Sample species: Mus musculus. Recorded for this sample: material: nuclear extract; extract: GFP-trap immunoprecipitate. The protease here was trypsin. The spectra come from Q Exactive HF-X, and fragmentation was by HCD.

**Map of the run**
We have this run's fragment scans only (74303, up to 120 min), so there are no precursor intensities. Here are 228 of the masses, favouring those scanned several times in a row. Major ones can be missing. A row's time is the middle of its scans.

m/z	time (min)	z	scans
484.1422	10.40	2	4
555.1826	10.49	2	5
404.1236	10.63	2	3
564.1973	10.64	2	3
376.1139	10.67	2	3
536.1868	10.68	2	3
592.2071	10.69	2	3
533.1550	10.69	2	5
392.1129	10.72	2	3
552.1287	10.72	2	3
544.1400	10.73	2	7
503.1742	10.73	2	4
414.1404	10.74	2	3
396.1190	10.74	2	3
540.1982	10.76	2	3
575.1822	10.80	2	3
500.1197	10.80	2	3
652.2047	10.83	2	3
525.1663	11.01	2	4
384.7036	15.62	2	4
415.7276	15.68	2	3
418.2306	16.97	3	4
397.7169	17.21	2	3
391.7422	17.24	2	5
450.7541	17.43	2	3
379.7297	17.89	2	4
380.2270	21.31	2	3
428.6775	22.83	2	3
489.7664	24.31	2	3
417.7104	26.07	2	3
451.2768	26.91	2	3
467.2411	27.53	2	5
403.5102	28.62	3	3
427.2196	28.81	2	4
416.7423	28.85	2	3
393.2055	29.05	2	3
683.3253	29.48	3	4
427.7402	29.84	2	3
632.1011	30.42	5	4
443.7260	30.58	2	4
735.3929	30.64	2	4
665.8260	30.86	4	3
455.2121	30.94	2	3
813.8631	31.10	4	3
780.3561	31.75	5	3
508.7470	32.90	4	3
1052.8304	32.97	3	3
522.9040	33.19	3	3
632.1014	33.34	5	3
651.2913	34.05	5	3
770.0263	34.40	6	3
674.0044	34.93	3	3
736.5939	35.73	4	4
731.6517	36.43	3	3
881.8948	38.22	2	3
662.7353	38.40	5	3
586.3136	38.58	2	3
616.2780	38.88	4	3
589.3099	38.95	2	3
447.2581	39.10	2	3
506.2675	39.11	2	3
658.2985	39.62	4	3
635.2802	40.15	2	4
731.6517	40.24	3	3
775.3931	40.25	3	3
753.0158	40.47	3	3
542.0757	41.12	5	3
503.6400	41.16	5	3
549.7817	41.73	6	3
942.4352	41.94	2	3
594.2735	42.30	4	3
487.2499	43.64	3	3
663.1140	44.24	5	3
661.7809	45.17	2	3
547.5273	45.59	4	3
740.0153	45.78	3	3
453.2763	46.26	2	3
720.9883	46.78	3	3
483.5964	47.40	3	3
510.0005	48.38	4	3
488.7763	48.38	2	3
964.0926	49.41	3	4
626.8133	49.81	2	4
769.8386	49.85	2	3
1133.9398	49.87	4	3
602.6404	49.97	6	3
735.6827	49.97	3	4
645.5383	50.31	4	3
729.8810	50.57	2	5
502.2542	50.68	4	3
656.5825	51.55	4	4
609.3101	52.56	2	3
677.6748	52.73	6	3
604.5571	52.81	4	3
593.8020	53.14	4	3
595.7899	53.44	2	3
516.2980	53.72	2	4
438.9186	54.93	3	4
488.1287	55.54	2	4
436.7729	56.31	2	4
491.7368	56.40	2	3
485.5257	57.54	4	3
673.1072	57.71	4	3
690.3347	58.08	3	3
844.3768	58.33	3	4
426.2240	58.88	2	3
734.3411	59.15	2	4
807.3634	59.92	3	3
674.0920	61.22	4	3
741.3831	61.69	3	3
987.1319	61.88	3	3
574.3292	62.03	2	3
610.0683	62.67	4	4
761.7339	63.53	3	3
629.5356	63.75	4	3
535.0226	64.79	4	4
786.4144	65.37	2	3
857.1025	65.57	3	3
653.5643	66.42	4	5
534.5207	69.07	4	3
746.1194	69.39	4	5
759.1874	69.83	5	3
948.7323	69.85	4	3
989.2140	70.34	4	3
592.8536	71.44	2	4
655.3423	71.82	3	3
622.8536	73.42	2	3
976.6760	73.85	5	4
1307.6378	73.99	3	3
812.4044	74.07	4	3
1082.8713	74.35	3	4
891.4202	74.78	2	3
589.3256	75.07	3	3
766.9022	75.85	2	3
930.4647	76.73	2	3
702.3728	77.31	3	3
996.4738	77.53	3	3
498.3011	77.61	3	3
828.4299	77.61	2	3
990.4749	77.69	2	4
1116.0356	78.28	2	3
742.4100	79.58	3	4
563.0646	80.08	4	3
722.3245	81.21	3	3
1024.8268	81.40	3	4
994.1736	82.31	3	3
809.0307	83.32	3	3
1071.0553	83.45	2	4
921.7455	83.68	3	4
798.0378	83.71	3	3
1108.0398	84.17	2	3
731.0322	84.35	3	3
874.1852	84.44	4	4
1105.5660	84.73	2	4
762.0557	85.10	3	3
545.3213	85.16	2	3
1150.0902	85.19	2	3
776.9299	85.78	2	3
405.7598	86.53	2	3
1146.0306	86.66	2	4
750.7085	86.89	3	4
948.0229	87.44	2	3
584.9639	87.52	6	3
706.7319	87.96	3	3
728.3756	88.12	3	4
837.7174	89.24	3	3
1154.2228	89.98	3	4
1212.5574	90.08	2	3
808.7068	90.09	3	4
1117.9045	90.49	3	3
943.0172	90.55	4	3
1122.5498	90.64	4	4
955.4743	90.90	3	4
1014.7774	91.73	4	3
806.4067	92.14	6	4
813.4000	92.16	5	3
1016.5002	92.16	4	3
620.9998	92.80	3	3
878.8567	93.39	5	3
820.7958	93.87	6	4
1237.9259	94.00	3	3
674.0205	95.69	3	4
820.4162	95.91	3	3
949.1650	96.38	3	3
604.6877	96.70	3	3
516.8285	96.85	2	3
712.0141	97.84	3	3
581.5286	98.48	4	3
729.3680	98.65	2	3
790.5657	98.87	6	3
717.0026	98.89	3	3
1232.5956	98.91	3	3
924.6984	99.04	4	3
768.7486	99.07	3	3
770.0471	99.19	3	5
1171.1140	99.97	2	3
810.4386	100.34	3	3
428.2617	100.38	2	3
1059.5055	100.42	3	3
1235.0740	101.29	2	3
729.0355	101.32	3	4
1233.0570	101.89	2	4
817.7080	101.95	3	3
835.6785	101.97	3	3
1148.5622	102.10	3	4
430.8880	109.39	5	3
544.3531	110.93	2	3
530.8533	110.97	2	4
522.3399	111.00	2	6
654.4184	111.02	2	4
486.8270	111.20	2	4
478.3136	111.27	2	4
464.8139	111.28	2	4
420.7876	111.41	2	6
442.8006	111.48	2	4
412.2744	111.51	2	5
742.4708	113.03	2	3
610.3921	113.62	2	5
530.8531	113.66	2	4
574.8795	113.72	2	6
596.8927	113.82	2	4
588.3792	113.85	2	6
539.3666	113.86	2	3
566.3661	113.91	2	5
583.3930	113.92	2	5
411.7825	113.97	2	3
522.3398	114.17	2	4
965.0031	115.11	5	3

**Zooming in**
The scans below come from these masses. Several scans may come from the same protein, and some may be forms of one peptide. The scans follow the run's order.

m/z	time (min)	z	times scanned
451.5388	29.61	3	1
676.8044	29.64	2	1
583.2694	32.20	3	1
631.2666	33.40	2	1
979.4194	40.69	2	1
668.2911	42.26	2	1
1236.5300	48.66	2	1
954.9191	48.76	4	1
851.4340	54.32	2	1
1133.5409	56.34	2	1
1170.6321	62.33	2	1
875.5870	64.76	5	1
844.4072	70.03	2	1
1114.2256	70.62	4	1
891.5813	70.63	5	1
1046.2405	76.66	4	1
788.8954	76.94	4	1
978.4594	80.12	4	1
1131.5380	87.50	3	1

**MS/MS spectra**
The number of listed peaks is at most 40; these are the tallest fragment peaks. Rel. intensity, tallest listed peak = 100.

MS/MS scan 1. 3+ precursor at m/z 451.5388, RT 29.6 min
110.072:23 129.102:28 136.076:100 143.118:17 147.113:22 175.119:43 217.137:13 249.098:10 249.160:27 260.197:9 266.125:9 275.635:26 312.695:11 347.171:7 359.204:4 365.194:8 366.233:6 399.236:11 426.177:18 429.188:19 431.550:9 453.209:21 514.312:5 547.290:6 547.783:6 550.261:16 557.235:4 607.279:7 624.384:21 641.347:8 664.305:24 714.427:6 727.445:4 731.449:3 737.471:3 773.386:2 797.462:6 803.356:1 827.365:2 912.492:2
Peptide: QHYPYGGPYDR
Assignment confidence: almost certain, 99%
Ion assignments: y1 = 175.119, y3 = 453.209, y4 = 550.261, y4++ = 275.635, y5 = 607.279, y6 = 664.305, y7 = 827.365, b2 = 266.125, b3 = 429.188, b2-NH3 = 249.098, Imm-H = 110.072, Imm-Y = 136.076

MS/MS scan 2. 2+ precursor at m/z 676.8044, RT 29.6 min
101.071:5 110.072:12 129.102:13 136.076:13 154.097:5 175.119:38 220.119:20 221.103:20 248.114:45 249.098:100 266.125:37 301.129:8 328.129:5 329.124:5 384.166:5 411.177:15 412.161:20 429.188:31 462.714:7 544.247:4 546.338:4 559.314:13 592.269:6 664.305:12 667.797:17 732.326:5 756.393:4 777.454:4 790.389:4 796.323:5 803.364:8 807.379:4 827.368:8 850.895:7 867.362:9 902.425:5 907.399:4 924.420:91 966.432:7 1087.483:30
Same neutral mass as scan 1, at another charge and at about the same time. Recurring here: that scan's b2, b3, y1, y6 and y7.
Peptide: QHYPYGGPYDR
Assignment confidence: almost certain, 99%
Ion assignments: y1 = 175.119, y6 = 664.305, y7 = 827.368, y8 = 924.420, y8++ = 462.714, y9 = 1087.483, y9++ = 544.247, b2 = 266.125, b3 = 429.188, y8-NH3 = 907.399, b2-H2O = 248.114, b2-NH3 = 249.098, b3-H2O = 411.177, b3-NH3 = 412.161, a1 = 101.071, prec-H2O++ = 667.797, HY internal = 301.129, Imm-H = 110.072, Imm-Y = 136.076

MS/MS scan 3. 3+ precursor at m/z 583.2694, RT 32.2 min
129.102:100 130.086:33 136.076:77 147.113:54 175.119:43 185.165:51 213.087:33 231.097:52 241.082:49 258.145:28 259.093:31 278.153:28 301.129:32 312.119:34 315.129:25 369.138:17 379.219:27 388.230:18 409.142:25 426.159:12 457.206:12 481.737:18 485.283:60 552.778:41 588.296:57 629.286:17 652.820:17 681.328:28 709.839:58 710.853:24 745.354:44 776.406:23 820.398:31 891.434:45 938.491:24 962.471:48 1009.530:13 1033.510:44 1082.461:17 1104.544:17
Peptide: EEAGGEAAAAAAERGEMK
Assignment confidence: almost certain, 99%
Ion assignments: y1 = 147.113, y2 = 278.153, y7 = 820.398, y8 = 891.434, y9 = 962.471, y9++ = 481.737, y10 = 1033.510, y11 = 1104.544, y11++ = 552.778, y12++ = 588.296, y13++ = 652.820, y14++ = 681.328, y15++ = 709.839, y16++ = 745.354, b2 = 259.093, y1-H2O = 129.102, y1-NH3 = 130.086, b2-H2O = 241.082, b3-H2O = 312.119, b4-H2O = 369.138, b5-H2O = 426.159, a2 = 231.097, EAGG internal = 315.129

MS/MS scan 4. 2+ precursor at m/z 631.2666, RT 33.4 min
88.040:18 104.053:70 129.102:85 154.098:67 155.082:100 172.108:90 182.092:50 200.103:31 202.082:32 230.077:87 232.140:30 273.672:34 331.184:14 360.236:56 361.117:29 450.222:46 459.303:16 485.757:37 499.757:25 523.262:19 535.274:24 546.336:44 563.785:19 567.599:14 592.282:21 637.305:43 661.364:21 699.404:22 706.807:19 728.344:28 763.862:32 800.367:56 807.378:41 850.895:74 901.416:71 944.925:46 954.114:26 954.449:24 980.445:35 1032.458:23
Peptide: NDMTYNYANR
Assignment confidence: almost certain, 99%
Ion assignments: y4 = 523.262, y5 = 637.305, y6 = 800.367, y7 = 901.416, y8 = 1032.458, b2 = 230.077, b3 = 361.117, a2 = 202.082, Imm-D = 88.040, Imm-M = 104.053

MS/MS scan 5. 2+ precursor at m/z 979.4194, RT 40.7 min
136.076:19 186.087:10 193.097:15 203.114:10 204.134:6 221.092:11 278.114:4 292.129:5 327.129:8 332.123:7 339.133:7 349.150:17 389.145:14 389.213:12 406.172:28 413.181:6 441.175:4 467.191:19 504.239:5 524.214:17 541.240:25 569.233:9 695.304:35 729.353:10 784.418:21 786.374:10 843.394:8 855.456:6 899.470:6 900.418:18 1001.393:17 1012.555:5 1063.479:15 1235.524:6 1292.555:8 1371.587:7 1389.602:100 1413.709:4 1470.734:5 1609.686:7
Peptide: GYQGYPGGDYGGGPQDGGAGK
Assignment confidence: almost certain, 99%
Ion assignments: y2 = 204.134, y5 = 389.213, y6 = 504.239, y8 = 729.353, y9 = 786.374, y10 = 843.394, y11 = 900.418, y12 = 1063.479, y14 = 1235.524, y15 = 1292.555, y16 = 1389.602, y16++ = 695.304, y18 = 1609.686, b2 = 221.092, b3 = 349.150, b4 = 406.172, b5 = 569.233, y16-H2O = 1371.587, b3-NH3 = 332.123, b4-NH3 = 389.145, a2 = 193.097, a5 = 541.240, QG internal = 186.087, YGG internal = 278.114, YQ internal = 292.129, PGGD internal = 327.129, Imm-Y = 136.076

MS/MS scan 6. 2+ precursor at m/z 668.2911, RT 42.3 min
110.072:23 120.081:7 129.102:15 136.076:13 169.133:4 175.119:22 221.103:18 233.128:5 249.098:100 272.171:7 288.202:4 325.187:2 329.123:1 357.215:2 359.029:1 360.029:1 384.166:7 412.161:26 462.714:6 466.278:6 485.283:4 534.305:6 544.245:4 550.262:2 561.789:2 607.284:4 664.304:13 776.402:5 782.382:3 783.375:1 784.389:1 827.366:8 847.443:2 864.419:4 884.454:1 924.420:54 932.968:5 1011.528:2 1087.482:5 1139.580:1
Relative to scan 2, this peptide measures about 17.03 Da lighter. Shared peaks include that scan's y1, y6, y7, y8, y8++, y9 and y9++. Shifted by that mass: scan 2's b2 to 249.098, b3 to 412.161.
Peptide: [Gln->pyro-Glu]-QHYPYGGPYDR
Assignment confidence: almost certain, 99%
Ion assignments: y1 = 175.119, y4 = 550.262, y5 = 607.284, y6 = 664.304, y7 = 827.366, y8 = 924.420, y8++ = 462.714, y9 = 1087.482, y9++ = 544.245, b2 = 249.098, b3 = 412.161, a2 = 221.103, a3 = 384.166, Imm-H = 110.072, Imm-Y = 136.076

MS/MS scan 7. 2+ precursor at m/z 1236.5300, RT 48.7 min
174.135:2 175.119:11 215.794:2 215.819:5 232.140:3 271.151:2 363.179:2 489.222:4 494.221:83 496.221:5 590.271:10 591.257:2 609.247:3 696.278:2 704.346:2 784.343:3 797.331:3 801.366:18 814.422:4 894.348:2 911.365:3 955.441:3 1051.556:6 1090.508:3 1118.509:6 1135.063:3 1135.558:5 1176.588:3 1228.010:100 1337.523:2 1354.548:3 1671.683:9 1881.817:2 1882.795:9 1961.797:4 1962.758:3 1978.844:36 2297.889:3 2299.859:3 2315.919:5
Peptide: RNSMTPNPGYQPSMNTSDMMGR
Assignment confidence: almost certain, 99%
Ion assignments: y1 = 175.119, y2 = 232.140, y3 = 363.179, y4 = 494.221, y5 = 609.247, y6 = 696.278, y7 = 797.331, y8 = 911.365, y12 = 1354.548, y15 = 1671.683, y17 = 1882.795, y21 = 2315.919, b2 = 271.151, b4 = 489.222, b5 = 590.271, b7 = 801.366, b9 = 955.441, b10 = 1118.509, b18 = 1978.844, y8-NH3 = 894.348, y12-NH3 = 1337.523, b7-NH3 = 784.343, b18-NH3 = 1961.797, a10 = 1090.508, prec-NH3++ = 1228.010

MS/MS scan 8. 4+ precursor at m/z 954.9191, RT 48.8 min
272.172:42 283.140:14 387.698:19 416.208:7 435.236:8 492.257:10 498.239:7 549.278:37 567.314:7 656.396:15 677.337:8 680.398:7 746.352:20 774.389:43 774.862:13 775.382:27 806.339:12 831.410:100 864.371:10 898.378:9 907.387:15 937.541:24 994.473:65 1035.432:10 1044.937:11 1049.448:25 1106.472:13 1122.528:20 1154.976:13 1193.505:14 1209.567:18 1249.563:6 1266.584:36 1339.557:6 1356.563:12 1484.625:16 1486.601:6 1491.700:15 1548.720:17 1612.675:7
Peptide: QPSGGQMHSGVGSYQQNSMGSYGPQGSQYGPQGGYPR
Assignment confidence: highly likely, 90%
Ion assignments: y2 = 272.172, y3 = 435.236, y4 = 492.257, y5 = 549.278, y6 = 677.337, y7 = 774.389, y7++ = 387.698, y8 = 831.410, y8++ = 416.208, y9 = 994.473, y10 = 1122.528, y11 = 1209.567, y12 = 1266.584, y14 = 1491.700, y14++ = 746.352, y15 = 1548.720, y15++ = 774.862, y12-NH3 = 1249.563, b11-NH3 = 1049.448, b12-NH3 = 1106.472, b13-NH3 = 1193.505, b14-NH3 = 1356.563, b15-NH3 = 1484.625, b16-NH3 = 1612.675, b18-NH3++ = 907.387, b21-NH3++ = 1044.937, b23-NH3++ = 1154.976, b27-NH3++ = 1339.557, GPQ internal = 283.140

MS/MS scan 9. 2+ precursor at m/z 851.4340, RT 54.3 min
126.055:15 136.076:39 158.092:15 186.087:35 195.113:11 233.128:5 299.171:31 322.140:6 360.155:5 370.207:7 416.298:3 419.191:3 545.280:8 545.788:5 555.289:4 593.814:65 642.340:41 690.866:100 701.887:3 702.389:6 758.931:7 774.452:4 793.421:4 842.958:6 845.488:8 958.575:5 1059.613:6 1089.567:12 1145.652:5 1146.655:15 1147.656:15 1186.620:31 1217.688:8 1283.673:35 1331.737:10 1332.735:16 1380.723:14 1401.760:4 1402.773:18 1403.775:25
Peptide: SAYPPPPQAYALSSPR
Assignment confidence: highly likely, 90%
Ion assignments: y7 = 793.421, y10 = 1089.567, y11 = 1186.620, y11++ = 593.814, y12 = 1283.673, y12++ = 642.340, y13 = 1380.723, y13++ = 690.866, b3 = 322.140, b4 = 419.191, y1-NH3 = 158.092, PP internal = 195.113, Imm-Y = 136.076

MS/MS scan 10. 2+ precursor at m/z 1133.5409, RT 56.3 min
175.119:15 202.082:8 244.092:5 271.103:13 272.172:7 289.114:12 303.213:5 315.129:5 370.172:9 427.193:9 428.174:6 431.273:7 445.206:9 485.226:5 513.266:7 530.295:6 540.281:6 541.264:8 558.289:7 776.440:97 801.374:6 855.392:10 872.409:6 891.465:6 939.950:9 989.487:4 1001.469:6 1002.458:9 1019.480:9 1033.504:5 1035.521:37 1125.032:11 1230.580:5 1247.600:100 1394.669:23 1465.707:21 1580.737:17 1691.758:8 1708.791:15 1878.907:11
Peptide: SNSVGIQDAFPDGSDPTFQKR
Assignment confidence: almost certain, 99%
Ion assignments: y1 = 175.119, y2 = 303.213, y3 = 431.273, y6 = 776.440, y7 = 891.465, y9 = 1035.521, y11 = 1247.600, y12 = 1394.669, y13 = 1465.707, y14 = 1580.737, y15 = 1708.791, y17 = 1878.907, y17++ = 939.950, y18++ = 989.487, b2 = 202.082, b3 = 289.114, b5 = 445.206, b6 = 558.289, b8 = 801.374, b9 = 872.409, b10 = 1019.480, y11-NH3 = 1230.580, y15-NH3 = 1691.758, b3-H2O = 271.103, b4-H2O = 370.172, b5-H2O = 427.193, b5-NH3 = 428.174, b6-H2O = 540.281, b6-NH3 = 541.264, b9-NH3 = 855.392, b10-H2O = 1001.469, b10-NH3 = 1002.458, a6 = 530.295, prec-NH3++ = 1125.032, QD internal = 244.092, QDA internal = 315.129

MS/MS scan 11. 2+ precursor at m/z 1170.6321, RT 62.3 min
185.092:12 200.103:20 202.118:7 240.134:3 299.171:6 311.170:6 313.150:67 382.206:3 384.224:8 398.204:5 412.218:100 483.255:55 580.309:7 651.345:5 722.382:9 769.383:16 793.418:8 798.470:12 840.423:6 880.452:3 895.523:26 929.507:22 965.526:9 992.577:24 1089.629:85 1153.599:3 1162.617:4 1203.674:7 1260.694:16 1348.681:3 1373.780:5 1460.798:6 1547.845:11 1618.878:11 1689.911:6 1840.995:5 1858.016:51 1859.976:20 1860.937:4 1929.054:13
Peptide: [Acetyl]-AAQVAPAAASSLGNPPPPPSELKK
Assignment confidence: almost certain, 99%
Ion assignments: y7 = 798.470, y8 = 895.523, y9 = 992.577, y10 = 1089.629, y11 = 1203.674, y12 = 1260.694, y13 = 1373.780, y14 = 1460.798, y15 = 1547.845, y16 = 1618.878, y17 = 1689.911, y19 = 1858.016, y19++ = 929.507, y20 = 1929.054, b2 = 185.092, b3 = 313.150, b4 = 412.218, b5 = 483.255, b6 = 580.309, b7 = 651.345, b8 = 722.382, b9 = 793.418, b10 = 880.452, b15 = 1348.681, a4 = 384.224, AQ internal = 200.103, APA internal = 240.134, AQV internal = 299.171, APAA internal = 311.170, LGNP internal = 382.206, PAAAS internal = 398.204

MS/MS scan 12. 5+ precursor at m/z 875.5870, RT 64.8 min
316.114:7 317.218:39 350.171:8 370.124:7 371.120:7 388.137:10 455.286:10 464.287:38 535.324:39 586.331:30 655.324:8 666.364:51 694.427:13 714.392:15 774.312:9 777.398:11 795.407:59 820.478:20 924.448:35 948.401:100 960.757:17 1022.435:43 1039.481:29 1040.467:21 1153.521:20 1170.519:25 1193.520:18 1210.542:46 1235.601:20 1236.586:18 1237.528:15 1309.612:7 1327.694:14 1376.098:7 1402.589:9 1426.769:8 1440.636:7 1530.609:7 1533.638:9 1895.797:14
Peptide: VYSPAHTEEEEEEHLDPKLEEEEEEGVGNDEEMAFLGK
Assignment confidence: highly likely, 90%
Ion assignments: y3 = 317.218, y4 = 464.287, y5 = 535.324, y6 = 666.364, y7 = 795.407, y8 = 924.448, y9 = 1039.481, y10 = 1153.521, y11 = 1210.542, y12 = 1309.612, b3 = 350.171, b6 = 655.324, b16 = 1895.797, b16++ = 948.401, b26+++ = 1022.435, y7-H2O = 777.398, y11-NH3 = 1193.520, EEG internal = 316.114, EEE-H2O internal = 370.124, EEE internal = 388.137

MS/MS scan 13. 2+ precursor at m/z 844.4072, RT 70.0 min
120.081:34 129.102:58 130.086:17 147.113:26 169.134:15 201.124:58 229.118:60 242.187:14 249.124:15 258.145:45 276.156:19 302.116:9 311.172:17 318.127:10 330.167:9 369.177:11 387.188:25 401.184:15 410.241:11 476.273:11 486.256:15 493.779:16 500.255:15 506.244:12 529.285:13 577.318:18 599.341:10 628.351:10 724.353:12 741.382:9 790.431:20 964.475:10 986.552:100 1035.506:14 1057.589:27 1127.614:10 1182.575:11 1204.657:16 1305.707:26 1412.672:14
Peptide: MWVDRYLAFTEEK
Assignment confidence: almost certain, 99%
Ion assignments: y1 = 147.113, y2 = 276.156, y4 = 506.244, y6 = 724.353, b2 = 318.127, b7 = 964.475, b8 = 1035.506, b9 = 1182.575, b11 = 1412.672, y1-H2O = 129.102, y1-NH3 = 130.086, y2-H2O = 258.145, y3-H2O = 387.188, WVD internal = 401.184, Imm-F = 120.081
Likely interfering peptide: VETGVLKPGM[Oxidation]VVTFAPVNVTTEVK (3+, m/z 844.46): b2 = 229.118, b3 = 330.167, y4 = 476.273, b5 = 486.256, y5 = 577.318, b6 = 599.341, y7 = 790.431, y9 = 986.552, y10 = 1057.589, b11 = 1127.614, y11 = 1204.657, y12 = 1305.707

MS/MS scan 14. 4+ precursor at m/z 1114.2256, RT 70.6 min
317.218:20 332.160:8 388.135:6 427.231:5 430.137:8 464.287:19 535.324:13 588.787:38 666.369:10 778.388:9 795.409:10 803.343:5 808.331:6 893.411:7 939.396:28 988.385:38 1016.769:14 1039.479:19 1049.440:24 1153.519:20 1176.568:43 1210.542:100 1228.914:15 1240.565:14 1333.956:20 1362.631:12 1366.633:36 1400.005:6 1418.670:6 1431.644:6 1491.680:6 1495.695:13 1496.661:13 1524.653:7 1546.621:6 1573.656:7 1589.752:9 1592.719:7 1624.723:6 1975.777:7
Against scan 12, the neutral mass is about 79.97 Da heavier. Recurring here: that scan's y3, y4, y5, y6, y7, y9, y10 and y11. Shifted by that mass, divided by the ion's charge: scan 12's b3 to 430.137, b16 to 1975.777, b16++ to 988.385.
Peptide: VYS[Phospho]PAHTEEEEEEHLDPKLEEEEEEGVGNDEEMAFLGK
Assignment confidence: highly likely, 90%
Ion assignments: y3 = 317.218, y4 = 464.287, y5 = 535.324, y6 = 666.369, y7 = 795.409, y9 = 1039.479, y10 = 1153.519, y11 = 1210.542, y13 = 1366.633, y15 = 1624.723, b3 = 430.137, b16 = 1975.777, b16++ = 988.385, y7-NH3 = 778.388, b3-H3PO4 = 332.160, b16-H3PO4++ = 939.396, EEE internal = 388.135

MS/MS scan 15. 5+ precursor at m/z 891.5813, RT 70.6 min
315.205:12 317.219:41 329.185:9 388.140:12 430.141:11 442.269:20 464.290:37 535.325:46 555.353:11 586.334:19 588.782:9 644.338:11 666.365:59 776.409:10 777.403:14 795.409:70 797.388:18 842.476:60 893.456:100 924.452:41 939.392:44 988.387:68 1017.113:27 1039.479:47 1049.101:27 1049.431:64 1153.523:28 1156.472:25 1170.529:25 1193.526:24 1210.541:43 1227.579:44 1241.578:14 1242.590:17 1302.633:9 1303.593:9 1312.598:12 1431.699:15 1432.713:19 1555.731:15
The same neutral mass as scan 14, at another charge and at about the same time. Shared peaks include that scan's y3, y4, y5, y6, y7, y9, y10 and y11.
Peptide: VYS[Phospho]PAHTEEEEEEHLDPKLEEEEEEGVGNDEEMAFLGK
Assignment confidence: more likely than not, 80%
Not ruled out: VYSPAHT[Phospho]EEEEEEHLDPKLEEEEEEGVGNDEEMAFLGK, less likely, 5%
The doubt is over which residue is modified.
Ion assignments, assuming the first: y3 = 317.219, y4 = 464.290, y5 = 535.325, y6 = 666.365, y7 = 795.409, y8 = 924.452, y9 = 1039.479, y10 = 1153.523, y11 = 1210.541, b3 = 430.141, b16++ = 988.387, b26+++ = 1049.101, y7-H2O = 777.403, y11-NH3 = 1193.526, b16-H3PO4++ = 939.392, b26+++ iso1 = 1049.431

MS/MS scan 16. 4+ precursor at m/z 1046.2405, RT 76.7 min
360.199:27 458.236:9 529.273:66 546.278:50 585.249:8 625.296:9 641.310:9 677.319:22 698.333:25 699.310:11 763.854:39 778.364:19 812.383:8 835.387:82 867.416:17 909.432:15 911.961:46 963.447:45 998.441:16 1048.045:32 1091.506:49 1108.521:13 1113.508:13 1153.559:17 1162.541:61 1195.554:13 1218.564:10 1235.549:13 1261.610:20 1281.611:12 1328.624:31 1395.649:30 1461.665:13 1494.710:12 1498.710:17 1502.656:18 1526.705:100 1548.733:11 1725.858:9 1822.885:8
Peptide: DRVSAPPGSSAQQNMPPQMMGGPIQASAEVAQQGTMWQGR
Assignment confidence: highly likely, 90%
Ion assignments: y3 = 360.199, y4 = 546.278, y5 = 677.319, y6 = 778.364, y7 = 835.387, y8 = 963.447, y9 = 1091.506, y10 = 1162.541, y11 = 1261.610, y14 = 1548.733, y25++ = 1328.624, b4 = 458.236, b5 = 529.273, b12 = 1153.559, b13 = 1281.611, b13++ = 641.310, b14 = 1395.649, b14++ = 698.333, b15 = 1526.705, b15++ = 763.854, b16++ = 812.383, a15 = 1498.710, PPQMM internal = 585.249

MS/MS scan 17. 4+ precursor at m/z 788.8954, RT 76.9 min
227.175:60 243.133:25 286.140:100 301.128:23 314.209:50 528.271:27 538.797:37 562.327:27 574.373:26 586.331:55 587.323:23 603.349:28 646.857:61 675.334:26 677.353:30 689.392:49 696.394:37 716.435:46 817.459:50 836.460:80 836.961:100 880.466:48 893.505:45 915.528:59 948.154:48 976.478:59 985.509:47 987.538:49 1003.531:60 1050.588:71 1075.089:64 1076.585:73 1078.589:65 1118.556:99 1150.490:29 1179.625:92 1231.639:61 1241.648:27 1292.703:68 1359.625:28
Peptide: ILEDEPHSKDETPLCTLLDWQDSLAKR
Assignment confidence: highly likely, 90%
Ion assignments: y5 = 574.373, y6 = 689.392, y7 = 817.459, y8 = 1003.531, y9 = 1118.556, y10 = 1231.639, b2 = 227.175
Likely interfering peptide: DAVIEFLLDKSAEK (2+, m/z 789.43): b3 = 286.140, b6 = 675.334, y9 = 1050.588, y10 = 1179.625, y11 = 1292.703

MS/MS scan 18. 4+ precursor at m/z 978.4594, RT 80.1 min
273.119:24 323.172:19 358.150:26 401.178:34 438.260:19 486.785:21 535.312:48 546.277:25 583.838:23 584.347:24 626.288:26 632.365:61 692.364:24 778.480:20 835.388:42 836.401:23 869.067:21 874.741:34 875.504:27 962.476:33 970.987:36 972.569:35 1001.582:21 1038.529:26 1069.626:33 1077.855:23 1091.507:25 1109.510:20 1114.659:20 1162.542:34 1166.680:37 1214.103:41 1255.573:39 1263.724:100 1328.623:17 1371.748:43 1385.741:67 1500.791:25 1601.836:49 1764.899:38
Against scan 16, this peptide measures about 271.12 Da lighter. The peaks in common include that scan's y4, y7, y9, y10 and y25++. Moved by the same mass: scan 16's b15 to 1255.573 (b13 here).
Peptide: VSAPPGSSAQQNMPPQMMGGPIQASAEVAQQGTMWQGR
Assignment confidence: about even, 60%
Ion assignments: y4 = 546.277, y7 = 835.388, y9 = 1091.507, y10 = 1162.542, y25++ = 1328.623, b13 = 1255.573

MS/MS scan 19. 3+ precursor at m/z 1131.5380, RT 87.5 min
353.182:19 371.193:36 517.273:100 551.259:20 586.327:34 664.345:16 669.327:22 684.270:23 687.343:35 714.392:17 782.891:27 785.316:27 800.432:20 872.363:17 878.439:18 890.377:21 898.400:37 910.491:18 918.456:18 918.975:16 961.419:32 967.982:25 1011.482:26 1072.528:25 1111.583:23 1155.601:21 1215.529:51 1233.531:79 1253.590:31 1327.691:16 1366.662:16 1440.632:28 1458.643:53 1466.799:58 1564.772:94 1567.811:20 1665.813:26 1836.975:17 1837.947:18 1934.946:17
Peptide: FGAMGGGGPSAAGGGTPQPTATPTLNQLLTS[Phospho]PSSAR
Assignment confidence: highly likely, 90%
Ion assignments: y5 = 517.273, y6 = 684.270, y7 = 785.316, y8 = 898.400, y9 = 1011.482, y11 = 1253.590, y12 = 1366.662, y14 = 1564.772, y14++ = 782.891, y15 = 1665.813, y18 = 1934.946, y18++ = 967.982, b11 = 890.377, b12 = 961.419, b16 = 1233.531, b18 = 1458.643, y7-H3PO4 = 687.343, y8-H3PO4 = 800.432, y11-H3PO4 = 1155.601, y14-H3PO4 = 1466.799, y18-H3PO4 = 1836.975, b11-H2O = 872.363, b16-H2O = 1215.529, b18-H2O = 1440.632, PTAT internal = 371.193

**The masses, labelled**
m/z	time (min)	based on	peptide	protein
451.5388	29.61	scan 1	QHYPYGGPYDR	Arid1a
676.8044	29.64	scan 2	QHYPYGGPYDR	Arid1a
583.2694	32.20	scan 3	EEAGGEAAAAAAERGEMK	Arid1a
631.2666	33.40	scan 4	NDMTYNYANR	Arid1a
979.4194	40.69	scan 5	GYQGYPGGDYGGGPQDGGAGK	Arid1a
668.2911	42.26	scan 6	[Gln->pyro-Glu]-QHYPYGGPYDR	Arid1a
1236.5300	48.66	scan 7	RNSMTPNPGYQPSMNTSDMMGR	Arid1a
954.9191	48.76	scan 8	QPSGGQMHSGVGSYQQNSMGSYGPQGSQYGPQGGYPR	Arid1a
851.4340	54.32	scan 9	SAYPPPPQAYALSSPR	Arid1a
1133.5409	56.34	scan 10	SNSVGIQDAFPDGSDPTFQKR	Arid1a
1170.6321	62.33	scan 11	[Acetyl]-AAQVAPAAASSLGNPPPPPSELKK	Arid1a
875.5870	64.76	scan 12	VYSPAHTEEEEEEHLDPKLEEEEEEGVGNDEEMAFLGK	Arid1a
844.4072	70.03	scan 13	MWVDRYLAFTEEK	Arid1a
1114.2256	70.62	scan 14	VYS[Phospho]PAHTEEEEEEHLDPKLEEEEEEGVGNDEEMAFLGK	Arid1a
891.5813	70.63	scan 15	VYS[Phospho]PAHTEEEEEEHLDPKLEEEEEEGVGNDEEMAFLGK (site uncertain)	Arid1a
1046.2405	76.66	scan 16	DRVSAPPGSSAQQNMPPQMMGGPIQASAEVAQQGTMWQGR	Arid1a
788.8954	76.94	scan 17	ILEDEPHSKDETPLCTLLDWQDSLAKR	Arid1a
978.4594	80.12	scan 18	VSAPPGSSAQQNMPPQMMGGPIQASAEVAQQGTMWQGR (uncertain)	Arid1a, if the peptide is right
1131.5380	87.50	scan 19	FGAMGGGGPSAAGGGTPQPTATPTLNQLLTS[Phospho]PSSAR	Arid1a

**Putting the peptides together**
- Scans 1, 2, 3, 4, 5, 6, 7, 8, 9, 10, 11, 12, 13, 14, 15, 16, 17 and 19: 14 peptides of AT-rich interactive domain-containing protein 1A (Arid1a, A2BH40). These scans cover residues 2-25, 32-49, 221-236, 272-328, 776-812, 1023-1035, 1183-1224, 1278-1288, 1463-1512, 1754-1791 and 1952-1978 of its 2283 residues. Scan 18 may belong here too.